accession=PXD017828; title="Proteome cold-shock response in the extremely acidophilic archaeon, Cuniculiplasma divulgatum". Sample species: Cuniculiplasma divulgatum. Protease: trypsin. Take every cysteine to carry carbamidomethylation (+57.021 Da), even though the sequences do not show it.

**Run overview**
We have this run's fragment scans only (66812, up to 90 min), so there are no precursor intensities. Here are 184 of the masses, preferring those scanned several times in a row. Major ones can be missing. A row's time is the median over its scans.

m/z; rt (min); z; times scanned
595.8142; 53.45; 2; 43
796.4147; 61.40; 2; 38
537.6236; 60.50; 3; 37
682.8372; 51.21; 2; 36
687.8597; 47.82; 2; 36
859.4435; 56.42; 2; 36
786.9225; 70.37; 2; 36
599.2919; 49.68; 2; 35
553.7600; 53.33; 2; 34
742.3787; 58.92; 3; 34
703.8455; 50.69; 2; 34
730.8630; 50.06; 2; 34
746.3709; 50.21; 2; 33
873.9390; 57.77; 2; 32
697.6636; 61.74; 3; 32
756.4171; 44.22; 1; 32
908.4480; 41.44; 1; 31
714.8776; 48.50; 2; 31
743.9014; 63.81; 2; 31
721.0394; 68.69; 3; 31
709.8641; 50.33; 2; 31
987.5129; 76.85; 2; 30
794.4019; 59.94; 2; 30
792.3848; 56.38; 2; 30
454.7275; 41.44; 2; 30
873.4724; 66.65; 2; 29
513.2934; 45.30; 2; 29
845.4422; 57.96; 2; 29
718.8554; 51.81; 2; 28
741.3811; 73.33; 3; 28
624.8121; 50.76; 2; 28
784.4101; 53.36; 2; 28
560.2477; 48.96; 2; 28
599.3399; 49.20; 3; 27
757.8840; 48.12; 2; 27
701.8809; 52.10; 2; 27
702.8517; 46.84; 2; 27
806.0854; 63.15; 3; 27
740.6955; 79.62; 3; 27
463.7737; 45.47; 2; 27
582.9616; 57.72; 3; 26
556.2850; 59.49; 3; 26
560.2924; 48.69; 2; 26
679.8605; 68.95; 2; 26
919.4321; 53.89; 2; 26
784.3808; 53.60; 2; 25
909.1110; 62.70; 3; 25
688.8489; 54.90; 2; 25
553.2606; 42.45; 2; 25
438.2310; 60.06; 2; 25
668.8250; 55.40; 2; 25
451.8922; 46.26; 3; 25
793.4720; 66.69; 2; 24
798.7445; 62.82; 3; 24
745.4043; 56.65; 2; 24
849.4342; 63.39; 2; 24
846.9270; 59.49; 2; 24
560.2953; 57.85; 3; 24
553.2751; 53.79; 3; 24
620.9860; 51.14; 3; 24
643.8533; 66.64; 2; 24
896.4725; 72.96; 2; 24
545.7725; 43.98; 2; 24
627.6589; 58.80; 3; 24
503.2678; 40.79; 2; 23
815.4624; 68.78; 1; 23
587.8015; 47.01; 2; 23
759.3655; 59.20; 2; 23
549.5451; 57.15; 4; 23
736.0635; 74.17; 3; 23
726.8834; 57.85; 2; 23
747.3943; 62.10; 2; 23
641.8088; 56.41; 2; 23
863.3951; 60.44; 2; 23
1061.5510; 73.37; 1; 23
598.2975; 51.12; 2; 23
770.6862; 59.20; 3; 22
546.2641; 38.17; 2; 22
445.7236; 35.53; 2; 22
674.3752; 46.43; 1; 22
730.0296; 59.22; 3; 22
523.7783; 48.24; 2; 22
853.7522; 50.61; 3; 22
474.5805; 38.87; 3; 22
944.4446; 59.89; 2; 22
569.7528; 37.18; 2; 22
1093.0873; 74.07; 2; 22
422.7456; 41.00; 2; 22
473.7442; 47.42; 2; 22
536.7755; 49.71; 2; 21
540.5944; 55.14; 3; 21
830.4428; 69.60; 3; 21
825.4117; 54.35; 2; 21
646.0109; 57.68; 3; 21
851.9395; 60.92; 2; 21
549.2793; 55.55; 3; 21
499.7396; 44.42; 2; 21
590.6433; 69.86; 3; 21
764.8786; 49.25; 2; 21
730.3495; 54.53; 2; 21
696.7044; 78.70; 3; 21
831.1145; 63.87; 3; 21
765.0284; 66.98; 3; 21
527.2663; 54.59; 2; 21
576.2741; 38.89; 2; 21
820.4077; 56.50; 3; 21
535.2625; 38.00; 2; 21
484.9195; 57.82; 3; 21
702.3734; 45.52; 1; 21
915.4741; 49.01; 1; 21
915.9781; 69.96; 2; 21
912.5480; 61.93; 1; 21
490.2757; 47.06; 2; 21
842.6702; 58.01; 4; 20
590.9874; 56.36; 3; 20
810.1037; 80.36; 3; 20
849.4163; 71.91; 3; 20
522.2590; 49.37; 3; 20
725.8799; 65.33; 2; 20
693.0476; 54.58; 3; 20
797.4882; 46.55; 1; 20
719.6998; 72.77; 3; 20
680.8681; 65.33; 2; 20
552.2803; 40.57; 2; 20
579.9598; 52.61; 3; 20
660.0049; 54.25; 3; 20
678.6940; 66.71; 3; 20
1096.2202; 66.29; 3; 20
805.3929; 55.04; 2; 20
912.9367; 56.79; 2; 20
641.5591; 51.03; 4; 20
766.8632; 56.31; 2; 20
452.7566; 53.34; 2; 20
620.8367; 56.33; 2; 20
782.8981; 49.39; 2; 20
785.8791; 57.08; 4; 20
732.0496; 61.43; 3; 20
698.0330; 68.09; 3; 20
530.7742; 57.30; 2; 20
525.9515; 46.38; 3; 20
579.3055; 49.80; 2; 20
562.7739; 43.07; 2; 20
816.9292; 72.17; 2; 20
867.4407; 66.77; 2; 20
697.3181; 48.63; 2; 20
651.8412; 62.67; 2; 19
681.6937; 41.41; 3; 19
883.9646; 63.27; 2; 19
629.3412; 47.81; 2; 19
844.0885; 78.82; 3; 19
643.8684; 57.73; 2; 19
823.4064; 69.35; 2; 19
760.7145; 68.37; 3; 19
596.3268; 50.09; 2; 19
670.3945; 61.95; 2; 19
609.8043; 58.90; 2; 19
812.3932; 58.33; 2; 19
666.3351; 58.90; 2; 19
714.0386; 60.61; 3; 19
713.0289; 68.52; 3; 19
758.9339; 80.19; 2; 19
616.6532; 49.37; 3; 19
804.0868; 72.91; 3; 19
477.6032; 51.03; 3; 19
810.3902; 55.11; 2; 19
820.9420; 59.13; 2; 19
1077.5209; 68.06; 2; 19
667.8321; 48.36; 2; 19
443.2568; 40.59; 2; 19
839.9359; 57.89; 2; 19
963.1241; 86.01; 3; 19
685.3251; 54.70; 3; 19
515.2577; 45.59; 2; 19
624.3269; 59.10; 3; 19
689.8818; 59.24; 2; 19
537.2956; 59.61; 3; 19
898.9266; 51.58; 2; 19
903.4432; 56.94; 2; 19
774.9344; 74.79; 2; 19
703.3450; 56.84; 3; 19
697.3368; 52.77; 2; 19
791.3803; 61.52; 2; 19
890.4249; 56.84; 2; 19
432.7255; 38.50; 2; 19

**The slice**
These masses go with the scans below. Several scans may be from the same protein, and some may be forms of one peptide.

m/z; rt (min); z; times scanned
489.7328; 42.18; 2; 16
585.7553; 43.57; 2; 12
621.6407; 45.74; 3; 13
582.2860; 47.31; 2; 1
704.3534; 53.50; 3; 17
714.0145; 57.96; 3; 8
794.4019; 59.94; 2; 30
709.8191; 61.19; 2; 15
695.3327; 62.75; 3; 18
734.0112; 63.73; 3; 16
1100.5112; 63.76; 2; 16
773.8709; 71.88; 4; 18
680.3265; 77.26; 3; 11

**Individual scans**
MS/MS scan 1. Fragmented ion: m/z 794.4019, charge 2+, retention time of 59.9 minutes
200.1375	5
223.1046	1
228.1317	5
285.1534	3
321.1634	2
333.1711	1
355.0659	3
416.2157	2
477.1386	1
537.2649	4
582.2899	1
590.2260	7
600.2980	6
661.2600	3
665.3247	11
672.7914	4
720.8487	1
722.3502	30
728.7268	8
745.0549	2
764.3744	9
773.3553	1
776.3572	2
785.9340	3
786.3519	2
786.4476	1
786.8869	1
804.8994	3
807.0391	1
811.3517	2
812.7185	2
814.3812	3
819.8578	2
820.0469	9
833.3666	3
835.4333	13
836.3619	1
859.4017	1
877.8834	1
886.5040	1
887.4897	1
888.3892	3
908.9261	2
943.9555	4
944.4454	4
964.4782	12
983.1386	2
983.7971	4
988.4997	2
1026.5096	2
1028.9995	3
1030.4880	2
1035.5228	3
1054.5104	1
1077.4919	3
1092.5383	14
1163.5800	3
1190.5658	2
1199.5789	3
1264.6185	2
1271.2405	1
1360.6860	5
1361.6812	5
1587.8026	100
Ion assignments:
416.2157,y4+
600.2980,y6+
1077.4919,y10+
1190.5658,y11+
1360.6860,y13+
228.1317,b2+
285.1534,b3+
988.4997,b9+
582.2899,y6-H2O+
944.4454,y9-H2O+
200.1375,a2+
1587.8026,precursor+
1361.6812,y13+ isotope
Suggested sequence: NIGLIDNTFPSPDGK
Assignment confidence: 90%
Competing matches: nothing close

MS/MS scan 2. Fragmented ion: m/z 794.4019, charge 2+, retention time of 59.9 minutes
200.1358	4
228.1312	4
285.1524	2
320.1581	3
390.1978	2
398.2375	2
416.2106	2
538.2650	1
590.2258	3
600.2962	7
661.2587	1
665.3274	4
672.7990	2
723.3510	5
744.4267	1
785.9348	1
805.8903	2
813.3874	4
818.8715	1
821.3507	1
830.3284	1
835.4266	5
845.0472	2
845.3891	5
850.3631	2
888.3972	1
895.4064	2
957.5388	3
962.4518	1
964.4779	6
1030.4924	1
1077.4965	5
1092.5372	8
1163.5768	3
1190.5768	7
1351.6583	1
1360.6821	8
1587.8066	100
Same precursor as scan 1 and at about the same time. The peaks in common include that scan's b2+, b3+, y4+, y6+, y10+, y11+ and y13+.
Ion assignments:
416.2106,y4+
600.2962,y6+
962.4518,y9+
1077.4965,y10+
1190.5768,y11+
1360.6821,y13+
228.1312,b2+
285.1524,b3+
398.2375,b4+
723.3510,b7-NH3+
200.1358,a2+
Suggested sequence: NIGLIDNTFPSPDGK
Assignment confidence: 99%
Competing matches: nothing close

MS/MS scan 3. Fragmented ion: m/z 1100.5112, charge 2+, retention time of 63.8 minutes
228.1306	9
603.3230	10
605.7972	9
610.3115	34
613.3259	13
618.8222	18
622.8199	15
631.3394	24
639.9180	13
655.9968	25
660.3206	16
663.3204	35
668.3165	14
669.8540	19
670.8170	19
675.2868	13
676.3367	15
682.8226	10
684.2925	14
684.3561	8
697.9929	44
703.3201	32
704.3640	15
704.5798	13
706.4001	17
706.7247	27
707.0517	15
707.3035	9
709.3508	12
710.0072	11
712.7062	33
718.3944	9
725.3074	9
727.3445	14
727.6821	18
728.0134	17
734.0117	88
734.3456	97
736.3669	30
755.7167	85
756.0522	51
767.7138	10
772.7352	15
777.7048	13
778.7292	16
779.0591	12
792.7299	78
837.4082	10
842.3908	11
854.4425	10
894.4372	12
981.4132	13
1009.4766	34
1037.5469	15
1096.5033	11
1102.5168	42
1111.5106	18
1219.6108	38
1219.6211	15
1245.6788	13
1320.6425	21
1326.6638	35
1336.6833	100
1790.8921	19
Ion assignments:
894.4372,y8+
1009.4766,y9+
1219.6108,y11+
610.3115,y11++
981.4132,b10+
Suggested sequence: ESAGSFSDSLPIDSGNFNSLR
Assignment confidence: 60%
Competing matches: nothing close

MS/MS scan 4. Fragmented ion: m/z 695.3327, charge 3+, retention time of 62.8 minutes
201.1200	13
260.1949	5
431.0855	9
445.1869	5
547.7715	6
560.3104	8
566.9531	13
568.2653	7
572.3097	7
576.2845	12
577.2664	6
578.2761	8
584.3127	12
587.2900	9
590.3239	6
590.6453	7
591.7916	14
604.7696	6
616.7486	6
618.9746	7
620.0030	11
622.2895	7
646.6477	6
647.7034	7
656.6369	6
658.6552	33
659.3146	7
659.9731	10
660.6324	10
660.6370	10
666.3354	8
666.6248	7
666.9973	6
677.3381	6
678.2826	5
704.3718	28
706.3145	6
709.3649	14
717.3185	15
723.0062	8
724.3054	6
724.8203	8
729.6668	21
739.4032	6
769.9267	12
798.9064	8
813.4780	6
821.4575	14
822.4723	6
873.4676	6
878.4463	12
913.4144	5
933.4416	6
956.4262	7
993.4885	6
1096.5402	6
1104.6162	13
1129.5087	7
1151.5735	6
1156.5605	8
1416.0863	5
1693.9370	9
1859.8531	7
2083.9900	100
Ion assignments:
878.4463,y8+
1151.5735,y10+
576.2845,y10++
933.4416,b8+
2083.9900,precursor+
Suggested sequence: QDKDGEFLCISEISDISK
Assignment confidence: 60%
Competing matches: nothing close

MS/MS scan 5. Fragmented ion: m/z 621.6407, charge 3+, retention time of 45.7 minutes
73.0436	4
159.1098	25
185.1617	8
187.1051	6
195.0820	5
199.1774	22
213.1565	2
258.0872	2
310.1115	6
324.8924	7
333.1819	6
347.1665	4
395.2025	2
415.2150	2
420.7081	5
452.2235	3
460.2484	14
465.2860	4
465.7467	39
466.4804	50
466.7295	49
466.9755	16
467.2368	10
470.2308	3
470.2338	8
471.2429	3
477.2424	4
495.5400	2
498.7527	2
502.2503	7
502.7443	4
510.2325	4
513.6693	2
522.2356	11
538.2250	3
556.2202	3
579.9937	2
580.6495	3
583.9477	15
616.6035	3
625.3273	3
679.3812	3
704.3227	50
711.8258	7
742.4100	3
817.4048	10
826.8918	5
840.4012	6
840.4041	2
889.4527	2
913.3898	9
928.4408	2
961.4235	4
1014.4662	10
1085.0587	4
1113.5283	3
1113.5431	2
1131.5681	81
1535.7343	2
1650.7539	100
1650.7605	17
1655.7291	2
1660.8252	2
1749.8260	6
Ion assignments:
333.1819,y3+
470.2338,y4+
840.4041,y7+
420.7081,y7++
1014.4662,y9+
1113.5431,y10+
711.8258,y13++
1535.7343,y14+
1650.7539,y15+
1749.8260,y16+
583.9477,y16+++
213.1565,b2+
452.2235,y4-H2O+
185.1617,a2+
Suggested sequence: IVDLDGHVSSPCIHGEK
Assignment confidence: 99%
Competing matches: nothing close

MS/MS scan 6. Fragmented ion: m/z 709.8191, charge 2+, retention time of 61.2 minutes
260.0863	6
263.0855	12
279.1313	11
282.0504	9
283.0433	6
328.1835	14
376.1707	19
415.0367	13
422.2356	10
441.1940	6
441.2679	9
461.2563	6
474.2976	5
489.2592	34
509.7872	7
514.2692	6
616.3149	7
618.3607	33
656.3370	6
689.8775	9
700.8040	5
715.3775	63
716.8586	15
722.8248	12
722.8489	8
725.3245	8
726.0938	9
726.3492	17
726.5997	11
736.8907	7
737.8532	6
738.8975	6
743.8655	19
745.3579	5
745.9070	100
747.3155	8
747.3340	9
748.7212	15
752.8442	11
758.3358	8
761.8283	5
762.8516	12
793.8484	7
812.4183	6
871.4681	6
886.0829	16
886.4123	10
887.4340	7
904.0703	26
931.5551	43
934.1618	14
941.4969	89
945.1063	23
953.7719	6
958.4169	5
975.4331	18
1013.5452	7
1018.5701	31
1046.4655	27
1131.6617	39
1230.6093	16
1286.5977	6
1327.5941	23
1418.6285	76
Ion assignments:
747.3155,y5+
975.4331,y7+
1046.4655,y8+
260.0863,b3+
1286.5977,y11-NH3+
700.8040,precursor-H2O++
1418.6285,precursor+
Suggested sequence: DGSLADLYMYDR
Assignment confidence: 90%
Competing matches: nothing close

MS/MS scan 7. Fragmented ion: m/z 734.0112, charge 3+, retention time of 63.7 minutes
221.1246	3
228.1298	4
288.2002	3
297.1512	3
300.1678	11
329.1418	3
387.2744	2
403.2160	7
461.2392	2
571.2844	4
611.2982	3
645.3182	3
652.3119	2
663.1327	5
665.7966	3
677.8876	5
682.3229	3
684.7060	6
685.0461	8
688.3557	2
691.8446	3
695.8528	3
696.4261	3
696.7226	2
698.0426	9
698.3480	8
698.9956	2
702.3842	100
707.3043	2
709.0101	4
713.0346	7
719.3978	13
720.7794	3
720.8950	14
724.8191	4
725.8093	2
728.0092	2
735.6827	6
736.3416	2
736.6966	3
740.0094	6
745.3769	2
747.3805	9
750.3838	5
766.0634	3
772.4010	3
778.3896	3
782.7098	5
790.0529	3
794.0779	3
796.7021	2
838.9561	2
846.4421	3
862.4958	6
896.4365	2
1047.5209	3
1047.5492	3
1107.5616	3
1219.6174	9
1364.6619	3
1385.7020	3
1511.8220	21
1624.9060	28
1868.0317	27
Ion assignments:
288.2002,y2+
750.3838,y6+
1219.6174,y11+
728.0092,precursor-H2O+++
Suggested sequence: ESAGSFSDSLPIDSGNFNSLR
Assignment confidence: 60%
Competing matches: nothing close

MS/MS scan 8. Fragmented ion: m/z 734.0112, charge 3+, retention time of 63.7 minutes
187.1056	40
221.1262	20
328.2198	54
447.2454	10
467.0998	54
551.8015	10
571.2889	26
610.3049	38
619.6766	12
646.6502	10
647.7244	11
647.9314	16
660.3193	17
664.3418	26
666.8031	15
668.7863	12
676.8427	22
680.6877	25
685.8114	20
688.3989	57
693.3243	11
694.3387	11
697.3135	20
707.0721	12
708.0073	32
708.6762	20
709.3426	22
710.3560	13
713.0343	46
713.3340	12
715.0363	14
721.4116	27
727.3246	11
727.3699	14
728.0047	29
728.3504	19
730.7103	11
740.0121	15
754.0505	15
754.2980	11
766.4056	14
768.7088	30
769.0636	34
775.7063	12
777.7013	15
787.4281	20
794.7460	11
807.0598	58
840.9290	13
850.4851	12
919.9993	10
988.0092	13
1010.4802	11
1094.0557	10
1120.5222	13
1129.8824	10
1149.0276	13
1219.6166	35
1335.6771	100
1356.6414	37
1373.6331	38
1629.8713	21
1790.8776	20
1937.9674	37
Ion assignments:
1219.6166,y11+
610.3049,y11++
710.3560,y13++
728.0047,precursor-H2O+++
Suggested sequence: ESAGSFSDSLPIDSGNFNSLR
Assignment confidence: 60%
Competing matches: nothing close

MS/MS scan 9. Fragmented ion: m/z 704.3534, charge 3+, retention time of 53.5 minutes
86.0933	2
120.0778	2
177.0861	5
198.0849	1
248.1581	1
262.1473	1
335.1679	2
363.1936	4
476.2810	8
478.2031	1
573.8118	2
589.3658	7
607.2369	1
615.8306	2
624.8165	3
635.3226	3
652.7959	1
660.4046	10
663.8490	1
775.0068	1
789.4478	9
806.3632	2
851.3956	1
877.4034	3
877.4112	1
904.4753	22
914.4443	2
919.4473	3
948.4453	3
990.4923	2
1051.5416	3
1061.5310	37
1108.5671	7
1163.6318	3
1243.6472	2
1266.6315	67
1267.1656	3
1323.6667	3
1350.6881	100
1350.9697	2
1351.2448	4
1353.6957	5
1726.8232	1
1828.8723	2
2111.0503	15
Ion assignments:
1163.6318,y10+
1726.8232,y15+
914.4443,y16++
948.4453,b9+
573.8118,y10-NH3++
2111.0503,precursor+
Suggested sequence: GIITSEEMSPQLQIQSHGR
Assignment confidence: 60%
Competing matches: nothing close

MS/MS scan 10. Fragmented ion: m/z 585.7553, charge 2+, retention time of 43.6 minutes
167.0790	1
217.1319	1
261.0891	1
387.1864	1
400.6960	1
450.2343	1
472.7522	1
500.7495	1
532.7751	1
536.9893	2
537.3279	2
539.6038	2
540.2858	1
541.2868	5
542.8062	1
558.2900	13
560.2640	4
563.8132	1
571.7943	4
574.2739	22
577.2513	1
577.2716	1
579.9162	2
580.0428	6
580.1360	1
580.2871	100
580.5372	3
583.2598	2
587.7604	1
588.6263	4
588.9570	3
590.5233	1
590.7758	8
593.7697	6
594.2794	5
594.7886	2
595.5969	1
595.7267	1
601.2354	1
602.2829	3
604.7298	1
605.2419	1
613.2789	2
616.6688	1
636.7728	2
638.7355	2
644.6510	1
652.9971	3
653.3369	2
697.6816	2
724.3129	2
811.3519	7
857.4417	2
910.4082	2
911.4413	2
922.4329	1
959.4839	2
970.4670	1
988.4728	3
Ion assignments:
724.3129,y6+
811.3519,y7+
910.4082,y8+
261.0891,b2+
387.1864,y3-H2O+
Suggested sequence: EMVSGFDEEK
Assignment confidence: 90%
Competing matches: nothing close

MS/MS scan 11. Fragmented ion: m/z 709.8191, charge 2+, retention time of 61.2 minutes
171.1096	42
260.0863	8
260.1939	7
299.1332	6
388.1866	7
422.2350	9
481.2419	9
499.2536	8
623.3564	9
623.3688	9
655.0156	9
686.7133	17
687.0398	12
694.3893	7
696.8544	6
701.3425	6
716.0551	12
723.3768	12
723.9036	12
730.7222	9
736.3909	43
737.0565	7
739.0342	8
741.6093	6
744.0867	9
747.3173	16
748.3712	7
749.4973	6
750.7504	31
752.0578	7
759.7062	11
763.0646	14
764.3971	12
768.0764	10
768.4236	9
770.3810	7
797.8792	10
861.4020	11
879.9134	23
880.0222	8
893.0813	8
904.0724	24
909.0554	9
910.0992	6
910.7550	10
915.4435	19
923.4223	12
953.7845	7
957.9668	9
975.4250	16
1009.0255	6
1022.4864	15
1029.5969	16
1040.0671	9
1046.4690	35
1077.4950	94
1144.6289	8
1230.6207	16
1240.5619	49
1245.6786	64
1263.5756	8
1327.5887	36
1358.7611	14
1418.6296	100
Same precursor as scan 6 and at about the same time. Recurring here: scan 6's b3+, y5+, y7+ and y8+.
Ion assignments:
747.3173,y5+
975.4250,y7+
1046.4690,y8+
260.0863,b3+
1418.6296,precursor+
Suggested sequence: DGSLADLYMYDR
Assignment confidence: 90%
Competing matches: nothing close

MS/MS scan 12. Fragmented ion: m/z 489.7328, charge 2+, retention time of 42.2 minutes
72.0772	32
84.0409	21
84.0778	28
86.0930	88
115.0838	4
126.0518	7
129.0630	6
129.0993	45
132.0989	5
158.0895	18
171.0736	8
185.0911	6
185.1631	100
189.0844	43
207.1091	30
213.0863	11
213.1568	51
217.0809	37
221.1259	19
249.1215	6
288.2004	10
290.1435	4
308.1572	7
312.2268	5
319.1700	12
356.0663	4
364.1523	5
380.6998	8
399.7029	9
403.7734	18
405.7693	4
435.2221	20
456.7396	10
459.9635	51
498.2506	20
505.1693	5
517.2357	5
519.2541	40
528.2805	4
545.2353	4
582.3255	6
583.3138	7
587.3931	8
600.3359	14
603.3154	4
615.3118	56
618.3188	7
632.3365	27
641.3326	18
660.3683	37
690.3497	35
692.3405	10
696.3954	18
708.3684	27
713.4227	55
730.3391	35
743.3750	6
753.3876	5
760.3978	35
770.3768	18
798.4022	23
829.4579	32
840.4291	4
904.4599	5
Ion assignments:
290.1435,y2+
615.3118,y5+
308.1572,y5++
730.3391,y6+
249.1215,b2+
364.1523,b3+
158.0895,y1-NH3+
221.1259,a2+
Suggested sequence: TFDPVEDR
Assignment confidence: 90%
Competing matches: nothing close

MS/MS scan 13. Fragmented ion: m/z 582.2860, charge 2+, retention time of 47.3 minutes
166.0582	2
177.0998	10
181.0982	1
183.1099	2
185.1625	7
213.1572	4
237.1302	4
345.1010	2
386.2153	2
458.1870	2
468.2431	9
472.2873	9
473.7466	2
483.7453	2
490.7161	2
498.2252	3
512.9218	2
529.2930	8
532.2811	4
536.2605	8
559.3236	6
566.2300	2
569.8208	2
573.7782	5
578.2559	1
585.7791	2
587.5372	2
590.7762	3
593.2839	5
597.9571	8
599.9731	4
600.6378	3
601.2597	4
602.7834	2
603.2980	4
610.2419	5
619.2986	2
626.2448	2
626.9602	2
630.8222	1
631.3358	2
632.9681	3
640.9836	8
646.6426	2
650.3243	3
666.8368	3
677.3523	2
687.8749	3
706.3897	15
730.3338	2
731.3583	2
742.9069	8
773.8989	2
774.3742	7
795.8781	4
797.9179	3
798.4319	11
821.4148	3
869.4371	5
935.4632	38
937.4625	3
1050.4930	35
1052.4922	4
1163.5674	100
Ion assignments:
472.2873,y4+
559.3236,y5+
706.3897,y6+
821.4148,y7+
935.4632,y9+
1050.4930,y10+
458.1870,b5+
573.7782,precursor-NH3++
1163.5674,precursor+
Suggested sequence: IDGGDFSPTVR
Assignment confidence: 99%
Competing matches: nothing close

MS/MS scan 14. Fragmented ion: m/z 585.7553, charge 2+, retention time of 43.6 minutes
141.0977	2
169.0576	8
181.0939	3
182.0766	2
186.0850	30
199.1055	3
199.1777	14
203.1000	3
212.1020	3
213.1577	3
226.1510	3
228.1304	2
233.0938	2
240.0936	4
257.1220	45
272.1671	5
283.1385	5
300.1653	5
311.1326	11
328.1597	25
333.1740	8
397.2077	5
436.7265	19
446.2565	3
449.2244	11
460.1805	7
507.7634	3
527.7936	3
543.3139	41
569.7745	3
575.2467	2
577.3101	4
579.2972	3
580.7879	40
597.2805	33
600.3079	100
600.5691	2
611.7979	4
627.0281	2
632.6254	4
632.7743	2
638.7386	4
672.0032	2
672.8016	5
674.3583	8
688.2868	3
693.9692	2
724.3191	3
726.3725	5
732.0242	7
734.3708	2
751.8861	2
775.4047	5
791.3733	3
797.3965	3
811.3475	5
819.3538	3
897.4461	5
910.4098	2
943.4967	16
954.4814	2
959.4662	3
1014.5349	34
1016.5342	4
Same precursor as scan 10 and at about the same time. The peaks in common include scan 10's y6+, y7+ and y8+.
Ion assignments:
724.3191,y6+
811.3475,y7+
910.4098,y8+
233.0938,a2+
Suggested sequence: EMVSGFDEEK
Assignment confidence: 90%
Competing matches: nothing close

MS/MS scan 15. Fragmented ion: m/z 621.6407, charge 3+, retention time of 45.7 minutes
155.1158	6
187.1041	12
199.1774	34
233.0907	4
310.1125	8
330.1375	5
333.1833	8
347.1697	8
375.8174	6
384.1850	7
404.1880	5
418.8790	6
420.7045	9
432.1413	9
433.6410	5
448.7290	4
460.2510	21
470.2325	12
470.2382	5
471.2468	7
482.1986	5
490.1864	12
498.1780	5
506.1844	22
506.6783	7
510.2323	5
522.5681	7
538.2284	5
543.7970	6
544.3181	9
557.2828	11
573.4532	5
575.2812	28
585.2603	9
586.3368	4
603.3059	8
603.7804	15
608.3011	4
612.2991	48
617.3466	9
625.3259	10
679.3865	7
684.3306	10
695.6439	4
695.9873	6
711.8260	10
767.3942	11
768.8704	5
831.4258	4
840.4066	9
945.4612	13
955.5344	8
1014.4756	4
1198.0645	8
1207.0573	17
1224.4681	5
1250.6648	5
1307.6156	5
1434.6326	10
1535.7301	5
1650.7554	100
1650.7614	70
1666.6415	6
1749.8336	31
The same precursor as scan 5 and at about the same time. Recurring here: scan 5's y4+, y7+, y7++, y9+, y13++, y14+, y15+ and y16+.
Ion assignments:
333.1833,y3+
470.2382,y4+
840.4066,y7+
420.7045,y7++
1014.4756,y9+
1307.6156,y12+
711.8260,y13++
1535.7301,y14+
1650.7554,y15+
1749.8336,y16+
831.4258,b8-H2O+
Suggested sequence: IVDLDGHVSSPCIHGEK
Assignment confidence: 99%
Competing matches: nothing close

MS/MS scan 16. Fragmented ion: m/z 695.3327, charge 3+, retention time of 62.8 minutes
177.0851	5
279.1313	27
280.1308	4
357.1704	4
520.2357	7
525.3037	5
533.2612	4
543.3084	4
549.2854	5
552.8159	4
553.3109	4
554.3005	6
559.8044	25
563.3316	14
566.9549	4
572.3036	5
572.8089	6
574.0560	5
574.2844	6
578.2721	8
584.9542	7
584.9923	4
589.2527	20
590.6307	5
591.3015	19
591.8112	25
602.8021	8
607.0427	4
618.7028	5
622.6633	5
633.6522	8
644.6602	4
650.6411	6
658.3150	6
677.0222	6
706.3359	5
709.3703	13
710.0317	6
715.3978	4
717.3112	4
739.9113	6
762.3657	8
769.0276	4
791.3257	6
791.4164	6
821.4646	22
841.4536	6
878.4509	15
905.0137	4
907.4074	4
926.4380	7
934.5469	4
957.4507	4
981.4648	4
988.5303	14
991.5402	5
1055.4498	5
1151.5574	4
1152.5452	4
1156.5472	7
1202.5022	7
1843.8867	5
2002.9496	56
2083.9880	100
Ion assignments:
549.2854,y5+
791.4164,y7+
878.4509,y8+
991.5402,y9+
1151.5574,y10+
762.3657,y13-NH3++
2083.9880,precursor+
Suggested sequence: QDKDGEFLCISEISDISK
Assignment confidence: 90%
Competing matches: nothing close

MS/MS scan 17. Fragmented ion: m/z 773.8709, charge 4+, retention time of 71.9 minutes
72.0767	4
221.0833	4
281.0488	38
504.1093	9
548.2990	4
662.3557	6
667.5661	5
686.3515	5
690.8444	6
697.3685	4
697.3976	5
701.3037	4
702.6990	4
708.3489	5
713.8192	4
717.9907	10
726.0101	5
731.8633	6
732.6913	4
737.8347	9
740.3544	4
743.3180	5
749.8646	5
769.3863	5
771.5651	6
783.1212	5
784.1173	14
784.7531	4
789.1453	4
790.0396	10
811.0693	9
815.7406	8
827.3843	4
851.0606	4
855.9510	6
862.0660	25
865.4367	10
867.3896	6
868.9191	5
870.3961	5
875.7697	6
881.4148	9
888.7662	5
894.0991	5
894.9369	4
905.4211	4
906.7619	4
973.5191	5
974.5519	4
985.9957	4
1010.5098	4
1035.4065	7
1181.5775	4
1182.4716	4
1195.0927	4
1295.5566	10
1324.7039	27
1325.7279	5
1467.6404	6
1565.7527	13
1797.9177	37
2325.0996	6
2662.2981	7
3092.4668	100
Ion assignments:
1324.7039,y12+
855.9510,y16++
1797.9177,y17+
894.0991,y25+++
1035.4065,b10+
1182.4716,b11+
1295.5566,b12+
2662.2981,y25-H2O+
2325.0996,b23-H2O+
3092.4668,precursor+
Suggested sequence: TSHSYETGGDFLSSDAIPIGHLGADFELR
Assignment confidence: 60%
Competing matches: nothing close

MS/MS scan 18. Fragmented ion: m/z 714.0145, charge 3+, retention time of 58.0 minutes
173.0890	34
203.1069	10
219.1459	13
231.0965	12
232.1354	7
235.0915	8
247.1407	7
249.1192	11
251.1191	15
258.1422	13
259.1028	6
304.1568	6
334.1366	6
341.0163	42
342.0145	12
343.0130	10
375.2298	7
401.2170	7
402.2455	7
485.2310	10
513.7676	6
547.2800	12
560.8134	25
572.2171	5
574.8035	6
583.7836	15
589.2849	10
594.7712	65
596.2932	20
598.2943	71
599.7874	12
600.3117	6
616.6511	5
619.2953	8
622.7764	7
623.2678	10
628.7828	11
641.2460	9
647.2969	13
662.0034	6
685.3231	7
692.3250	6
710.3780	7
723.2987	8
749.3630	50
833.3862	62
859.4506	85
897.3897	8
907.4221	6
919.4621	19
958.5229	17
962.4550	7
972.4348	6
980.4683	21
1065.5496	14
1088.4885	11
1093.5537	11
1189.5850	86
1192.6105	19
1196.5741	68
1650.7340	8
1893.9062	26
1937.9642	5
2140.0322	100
Ion assignments:
710.3780,y6+
1893.9062,y17+
247.1407,b2+
219.1459,a2+
2140.0322,precursor+
Suggested sequence: VFFVSDHEGNGQIYSVDVK
Assignment confidence: 60%
Competing matches: nothing close

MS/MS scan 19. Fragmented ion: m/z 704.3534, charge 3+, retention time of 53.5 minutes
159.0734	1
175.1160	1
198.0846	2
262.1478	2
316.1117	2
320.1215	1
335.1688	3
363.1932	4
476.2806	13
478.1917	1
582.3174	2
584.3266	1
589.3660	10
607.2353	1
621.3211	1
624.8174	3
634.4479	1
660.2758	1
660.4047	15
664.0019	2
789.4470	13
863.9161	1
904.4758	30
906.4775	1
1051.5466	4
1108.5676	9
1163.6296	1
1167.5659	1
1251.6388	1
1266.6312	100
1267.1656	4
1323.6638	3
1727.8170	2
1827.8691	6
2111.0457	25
Ion assignments:
175.1160,y1+
1163.6296,y10+
582.3174,y10++
863.9161,y15++
1827.8691,y16+
2111.0457,precursor+
Suggested sequence: GIITSEEMSPQLQIQSHGR
Assignment confidence: 60%
Competing matches: nothing close

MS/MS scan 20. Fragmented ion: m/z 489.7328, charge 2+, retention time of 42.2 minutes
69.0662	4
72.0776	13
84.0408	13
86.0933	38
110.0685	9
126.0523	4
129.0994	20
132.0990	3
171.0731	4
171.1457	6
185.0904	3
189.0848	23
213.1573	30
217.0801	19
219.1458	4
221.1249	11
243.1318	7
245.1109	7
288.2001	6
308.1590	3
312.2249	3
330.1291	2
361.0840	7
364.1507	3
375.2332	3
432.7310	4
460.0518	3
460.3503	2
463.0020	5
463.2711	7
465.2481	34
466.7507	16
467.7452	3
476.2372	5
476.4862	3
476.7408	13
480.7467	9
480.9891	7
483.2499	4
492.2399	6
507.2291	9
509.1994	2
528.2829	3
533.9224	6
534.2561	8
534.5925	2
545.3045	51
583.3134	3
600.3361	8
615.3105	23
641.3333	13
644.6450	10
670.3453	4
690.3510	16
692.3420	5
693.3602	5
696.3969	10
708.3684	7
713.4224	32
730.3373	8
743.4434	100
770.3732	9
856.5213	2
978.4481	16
Same precursor as scan 12 and at about the same time. The peaks in common include scan 12's b3+, y5+, y5++ and y6+.
Ion assignments:
615.3105,y5+
308.1590,y5++
730.3373,y6+
364.1507,b3+
221.1249,a2+
978.4481,precursor+
Suggested sequence: TFDPVEDR
Assignment confidence: 85%
Competing matches: nothing close

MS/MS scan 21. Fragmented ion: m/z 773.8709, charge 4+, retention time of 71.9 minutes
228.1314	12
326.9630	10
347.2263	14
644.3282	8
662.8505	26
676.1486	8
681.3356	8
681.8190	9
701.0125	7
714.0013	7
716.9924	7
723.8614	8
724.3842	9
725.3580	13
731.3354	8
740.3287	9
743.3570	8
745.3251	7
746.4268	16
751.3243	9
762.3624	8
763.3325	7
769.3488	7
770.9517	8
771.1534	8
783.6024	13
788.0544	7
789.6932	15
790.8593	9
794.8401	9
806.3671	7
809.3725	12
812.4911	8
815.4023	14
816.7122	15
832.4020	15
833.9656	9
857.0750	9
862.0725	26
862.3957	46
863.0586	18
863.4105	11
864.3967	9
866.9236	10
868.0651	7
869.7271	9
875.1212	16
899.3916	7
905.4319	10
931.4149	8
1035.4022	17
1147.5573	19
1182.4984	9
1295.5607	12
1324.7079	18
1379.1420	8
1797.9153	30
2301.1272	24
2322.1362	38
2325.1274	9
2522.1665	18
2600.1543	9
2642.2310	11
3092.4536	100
Ion assignments:
1324.7079,y12+
662.8505,y12++
1797.9153,y17+
1035.4022,b10+
1295.5607,b12+
3092.4536,precursor+
Suggested sequence: TSHSYETGGDFLSSDAIPIGHLGADFELR
Assignment confidence: 60%
Competing matches: nothing close

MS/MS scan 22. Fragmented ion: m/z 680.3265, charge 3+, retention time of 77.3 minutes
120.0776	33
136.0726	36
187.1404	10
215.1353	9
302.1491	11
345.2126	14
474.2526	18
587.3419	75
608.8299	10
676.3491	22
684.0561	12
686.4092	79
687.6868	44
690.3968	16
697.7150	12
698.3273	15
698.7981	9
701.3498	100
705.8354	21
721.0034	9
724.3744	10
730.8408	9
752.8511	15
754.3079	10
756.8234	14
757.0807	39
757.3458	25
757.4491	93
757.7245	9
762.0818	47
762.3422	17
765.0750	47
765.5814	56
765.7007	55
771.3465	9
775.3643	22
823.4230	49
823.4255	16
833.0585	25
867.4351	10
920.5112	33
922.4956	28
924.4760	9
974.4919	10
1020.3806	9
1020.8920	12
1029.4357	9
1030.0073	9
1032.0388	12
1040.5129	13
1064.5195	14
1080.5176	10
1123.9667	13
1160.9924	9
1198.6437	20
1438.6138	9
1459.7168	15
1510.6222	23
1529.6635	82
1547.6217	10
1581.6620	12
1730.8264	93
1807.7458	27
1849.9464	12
Ion assignments: no assignments
Suggested sequence: unassigned

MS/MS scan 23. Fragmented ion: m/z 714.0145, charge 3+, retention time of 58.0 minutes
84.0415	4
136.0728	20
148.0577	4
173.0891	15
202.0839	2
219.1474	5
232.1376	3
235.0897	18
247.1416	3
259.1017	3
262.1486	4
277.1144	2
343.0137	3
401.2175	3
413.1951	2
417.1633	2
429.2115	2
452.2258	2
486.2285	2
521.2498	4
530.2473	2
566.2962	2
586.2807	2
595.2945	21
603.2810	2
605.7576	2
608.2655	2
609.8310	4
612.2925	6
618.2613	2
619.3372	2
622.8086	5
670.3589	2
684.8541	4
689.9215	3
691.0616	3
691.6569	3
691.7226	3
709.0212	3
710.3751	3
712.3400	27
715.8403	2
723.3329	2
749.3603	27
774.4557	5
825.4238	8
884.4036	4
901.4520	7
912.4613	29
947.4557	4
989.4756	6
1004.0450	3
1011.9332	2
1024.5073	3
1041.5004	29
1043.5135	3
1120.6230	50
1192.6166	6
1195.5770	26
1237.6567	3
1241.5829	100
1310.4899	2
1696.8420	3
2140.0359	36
Ion assignments:
710.3751,y6+
947.4557,y17++
247.1416,b2+
715.8403,b13++
219.1474,a2+
2140.0359,precursor+
136.0728,immonium Y
Suggested sequence: VFFVSDHEGNGQIYSVDVK
Assignment confidence: 60%
Competing matches: nothing close

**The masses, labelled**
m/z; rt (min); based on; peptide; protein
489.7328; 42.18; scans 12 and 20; TFDPVEDR; Tricorn protease (A0A1N5RYF4)
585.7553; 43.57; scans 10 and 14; EMVSGFDEEK; Tricorn protease (A0A1N5RYF4)
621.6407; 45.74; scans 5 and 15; IVDLDGHVSSPCIHGEK; Tricorn protease (A0A1N5RYF4)
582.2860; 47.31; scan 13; IDGGDFSPTVR; Tricorn protease (A0A1N5RYF4)
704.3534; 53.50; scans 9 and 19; GIITSEEMSPQLQIQSHGR (uncertain); Tricorn protease (A0A1N5RYF4), if the peptide is right
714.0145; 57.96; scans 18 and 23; VFFVSDHEGNGQIYSVDVK (uncertain); Tricorn protease (A0A1N5RYF4), if the peptide is right
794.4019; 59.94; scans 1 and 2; NIGLIDNTFPSPDGK; Tricorn protease (A0A1N5RYF4)
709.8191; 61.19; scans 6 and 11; DGSLADLYMYDR; Tricorn protease (A0A1N5RYF4)
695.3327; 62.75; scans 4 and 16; QDKDGEFLCISEISDISK; Tricorn protease (A0A1N5RYF4)
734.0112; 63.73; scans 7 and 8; ESAGSFSDSLPIDSGNFNSLR (uncertain); Tricorn protease (A0A1N5RYF4), if the peptide is right
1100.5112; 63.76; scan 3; ESAGSFSDSLPIDSGNFNSLR (uncertain); Tricorn protease (A0A1N5RYF4), if the peptide is right
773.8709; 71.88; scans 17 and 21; TSHSYETGGDFLSSDAIPIGHLGADFELR (uncertain); Tricorn protease (A0A1N5RYF4), if the peptide is right
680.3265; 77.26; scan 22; no label; -

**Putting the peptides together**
- Scans 1, 2, 5, 6, 10, 11, 12, 13, 14, 15, 16 and 20: 7 peptides of Tricorn protease (CSP5_0003, A0A1N5RYF4). These scans cover residues 64-75, 186-202, 344-361, 368-382, 484-491, 509-519 and 629-638 of its 1035 residues. Scans 3, 4, 7, 8, 9, 17, 18, 19, 21 and 23 may belong here too.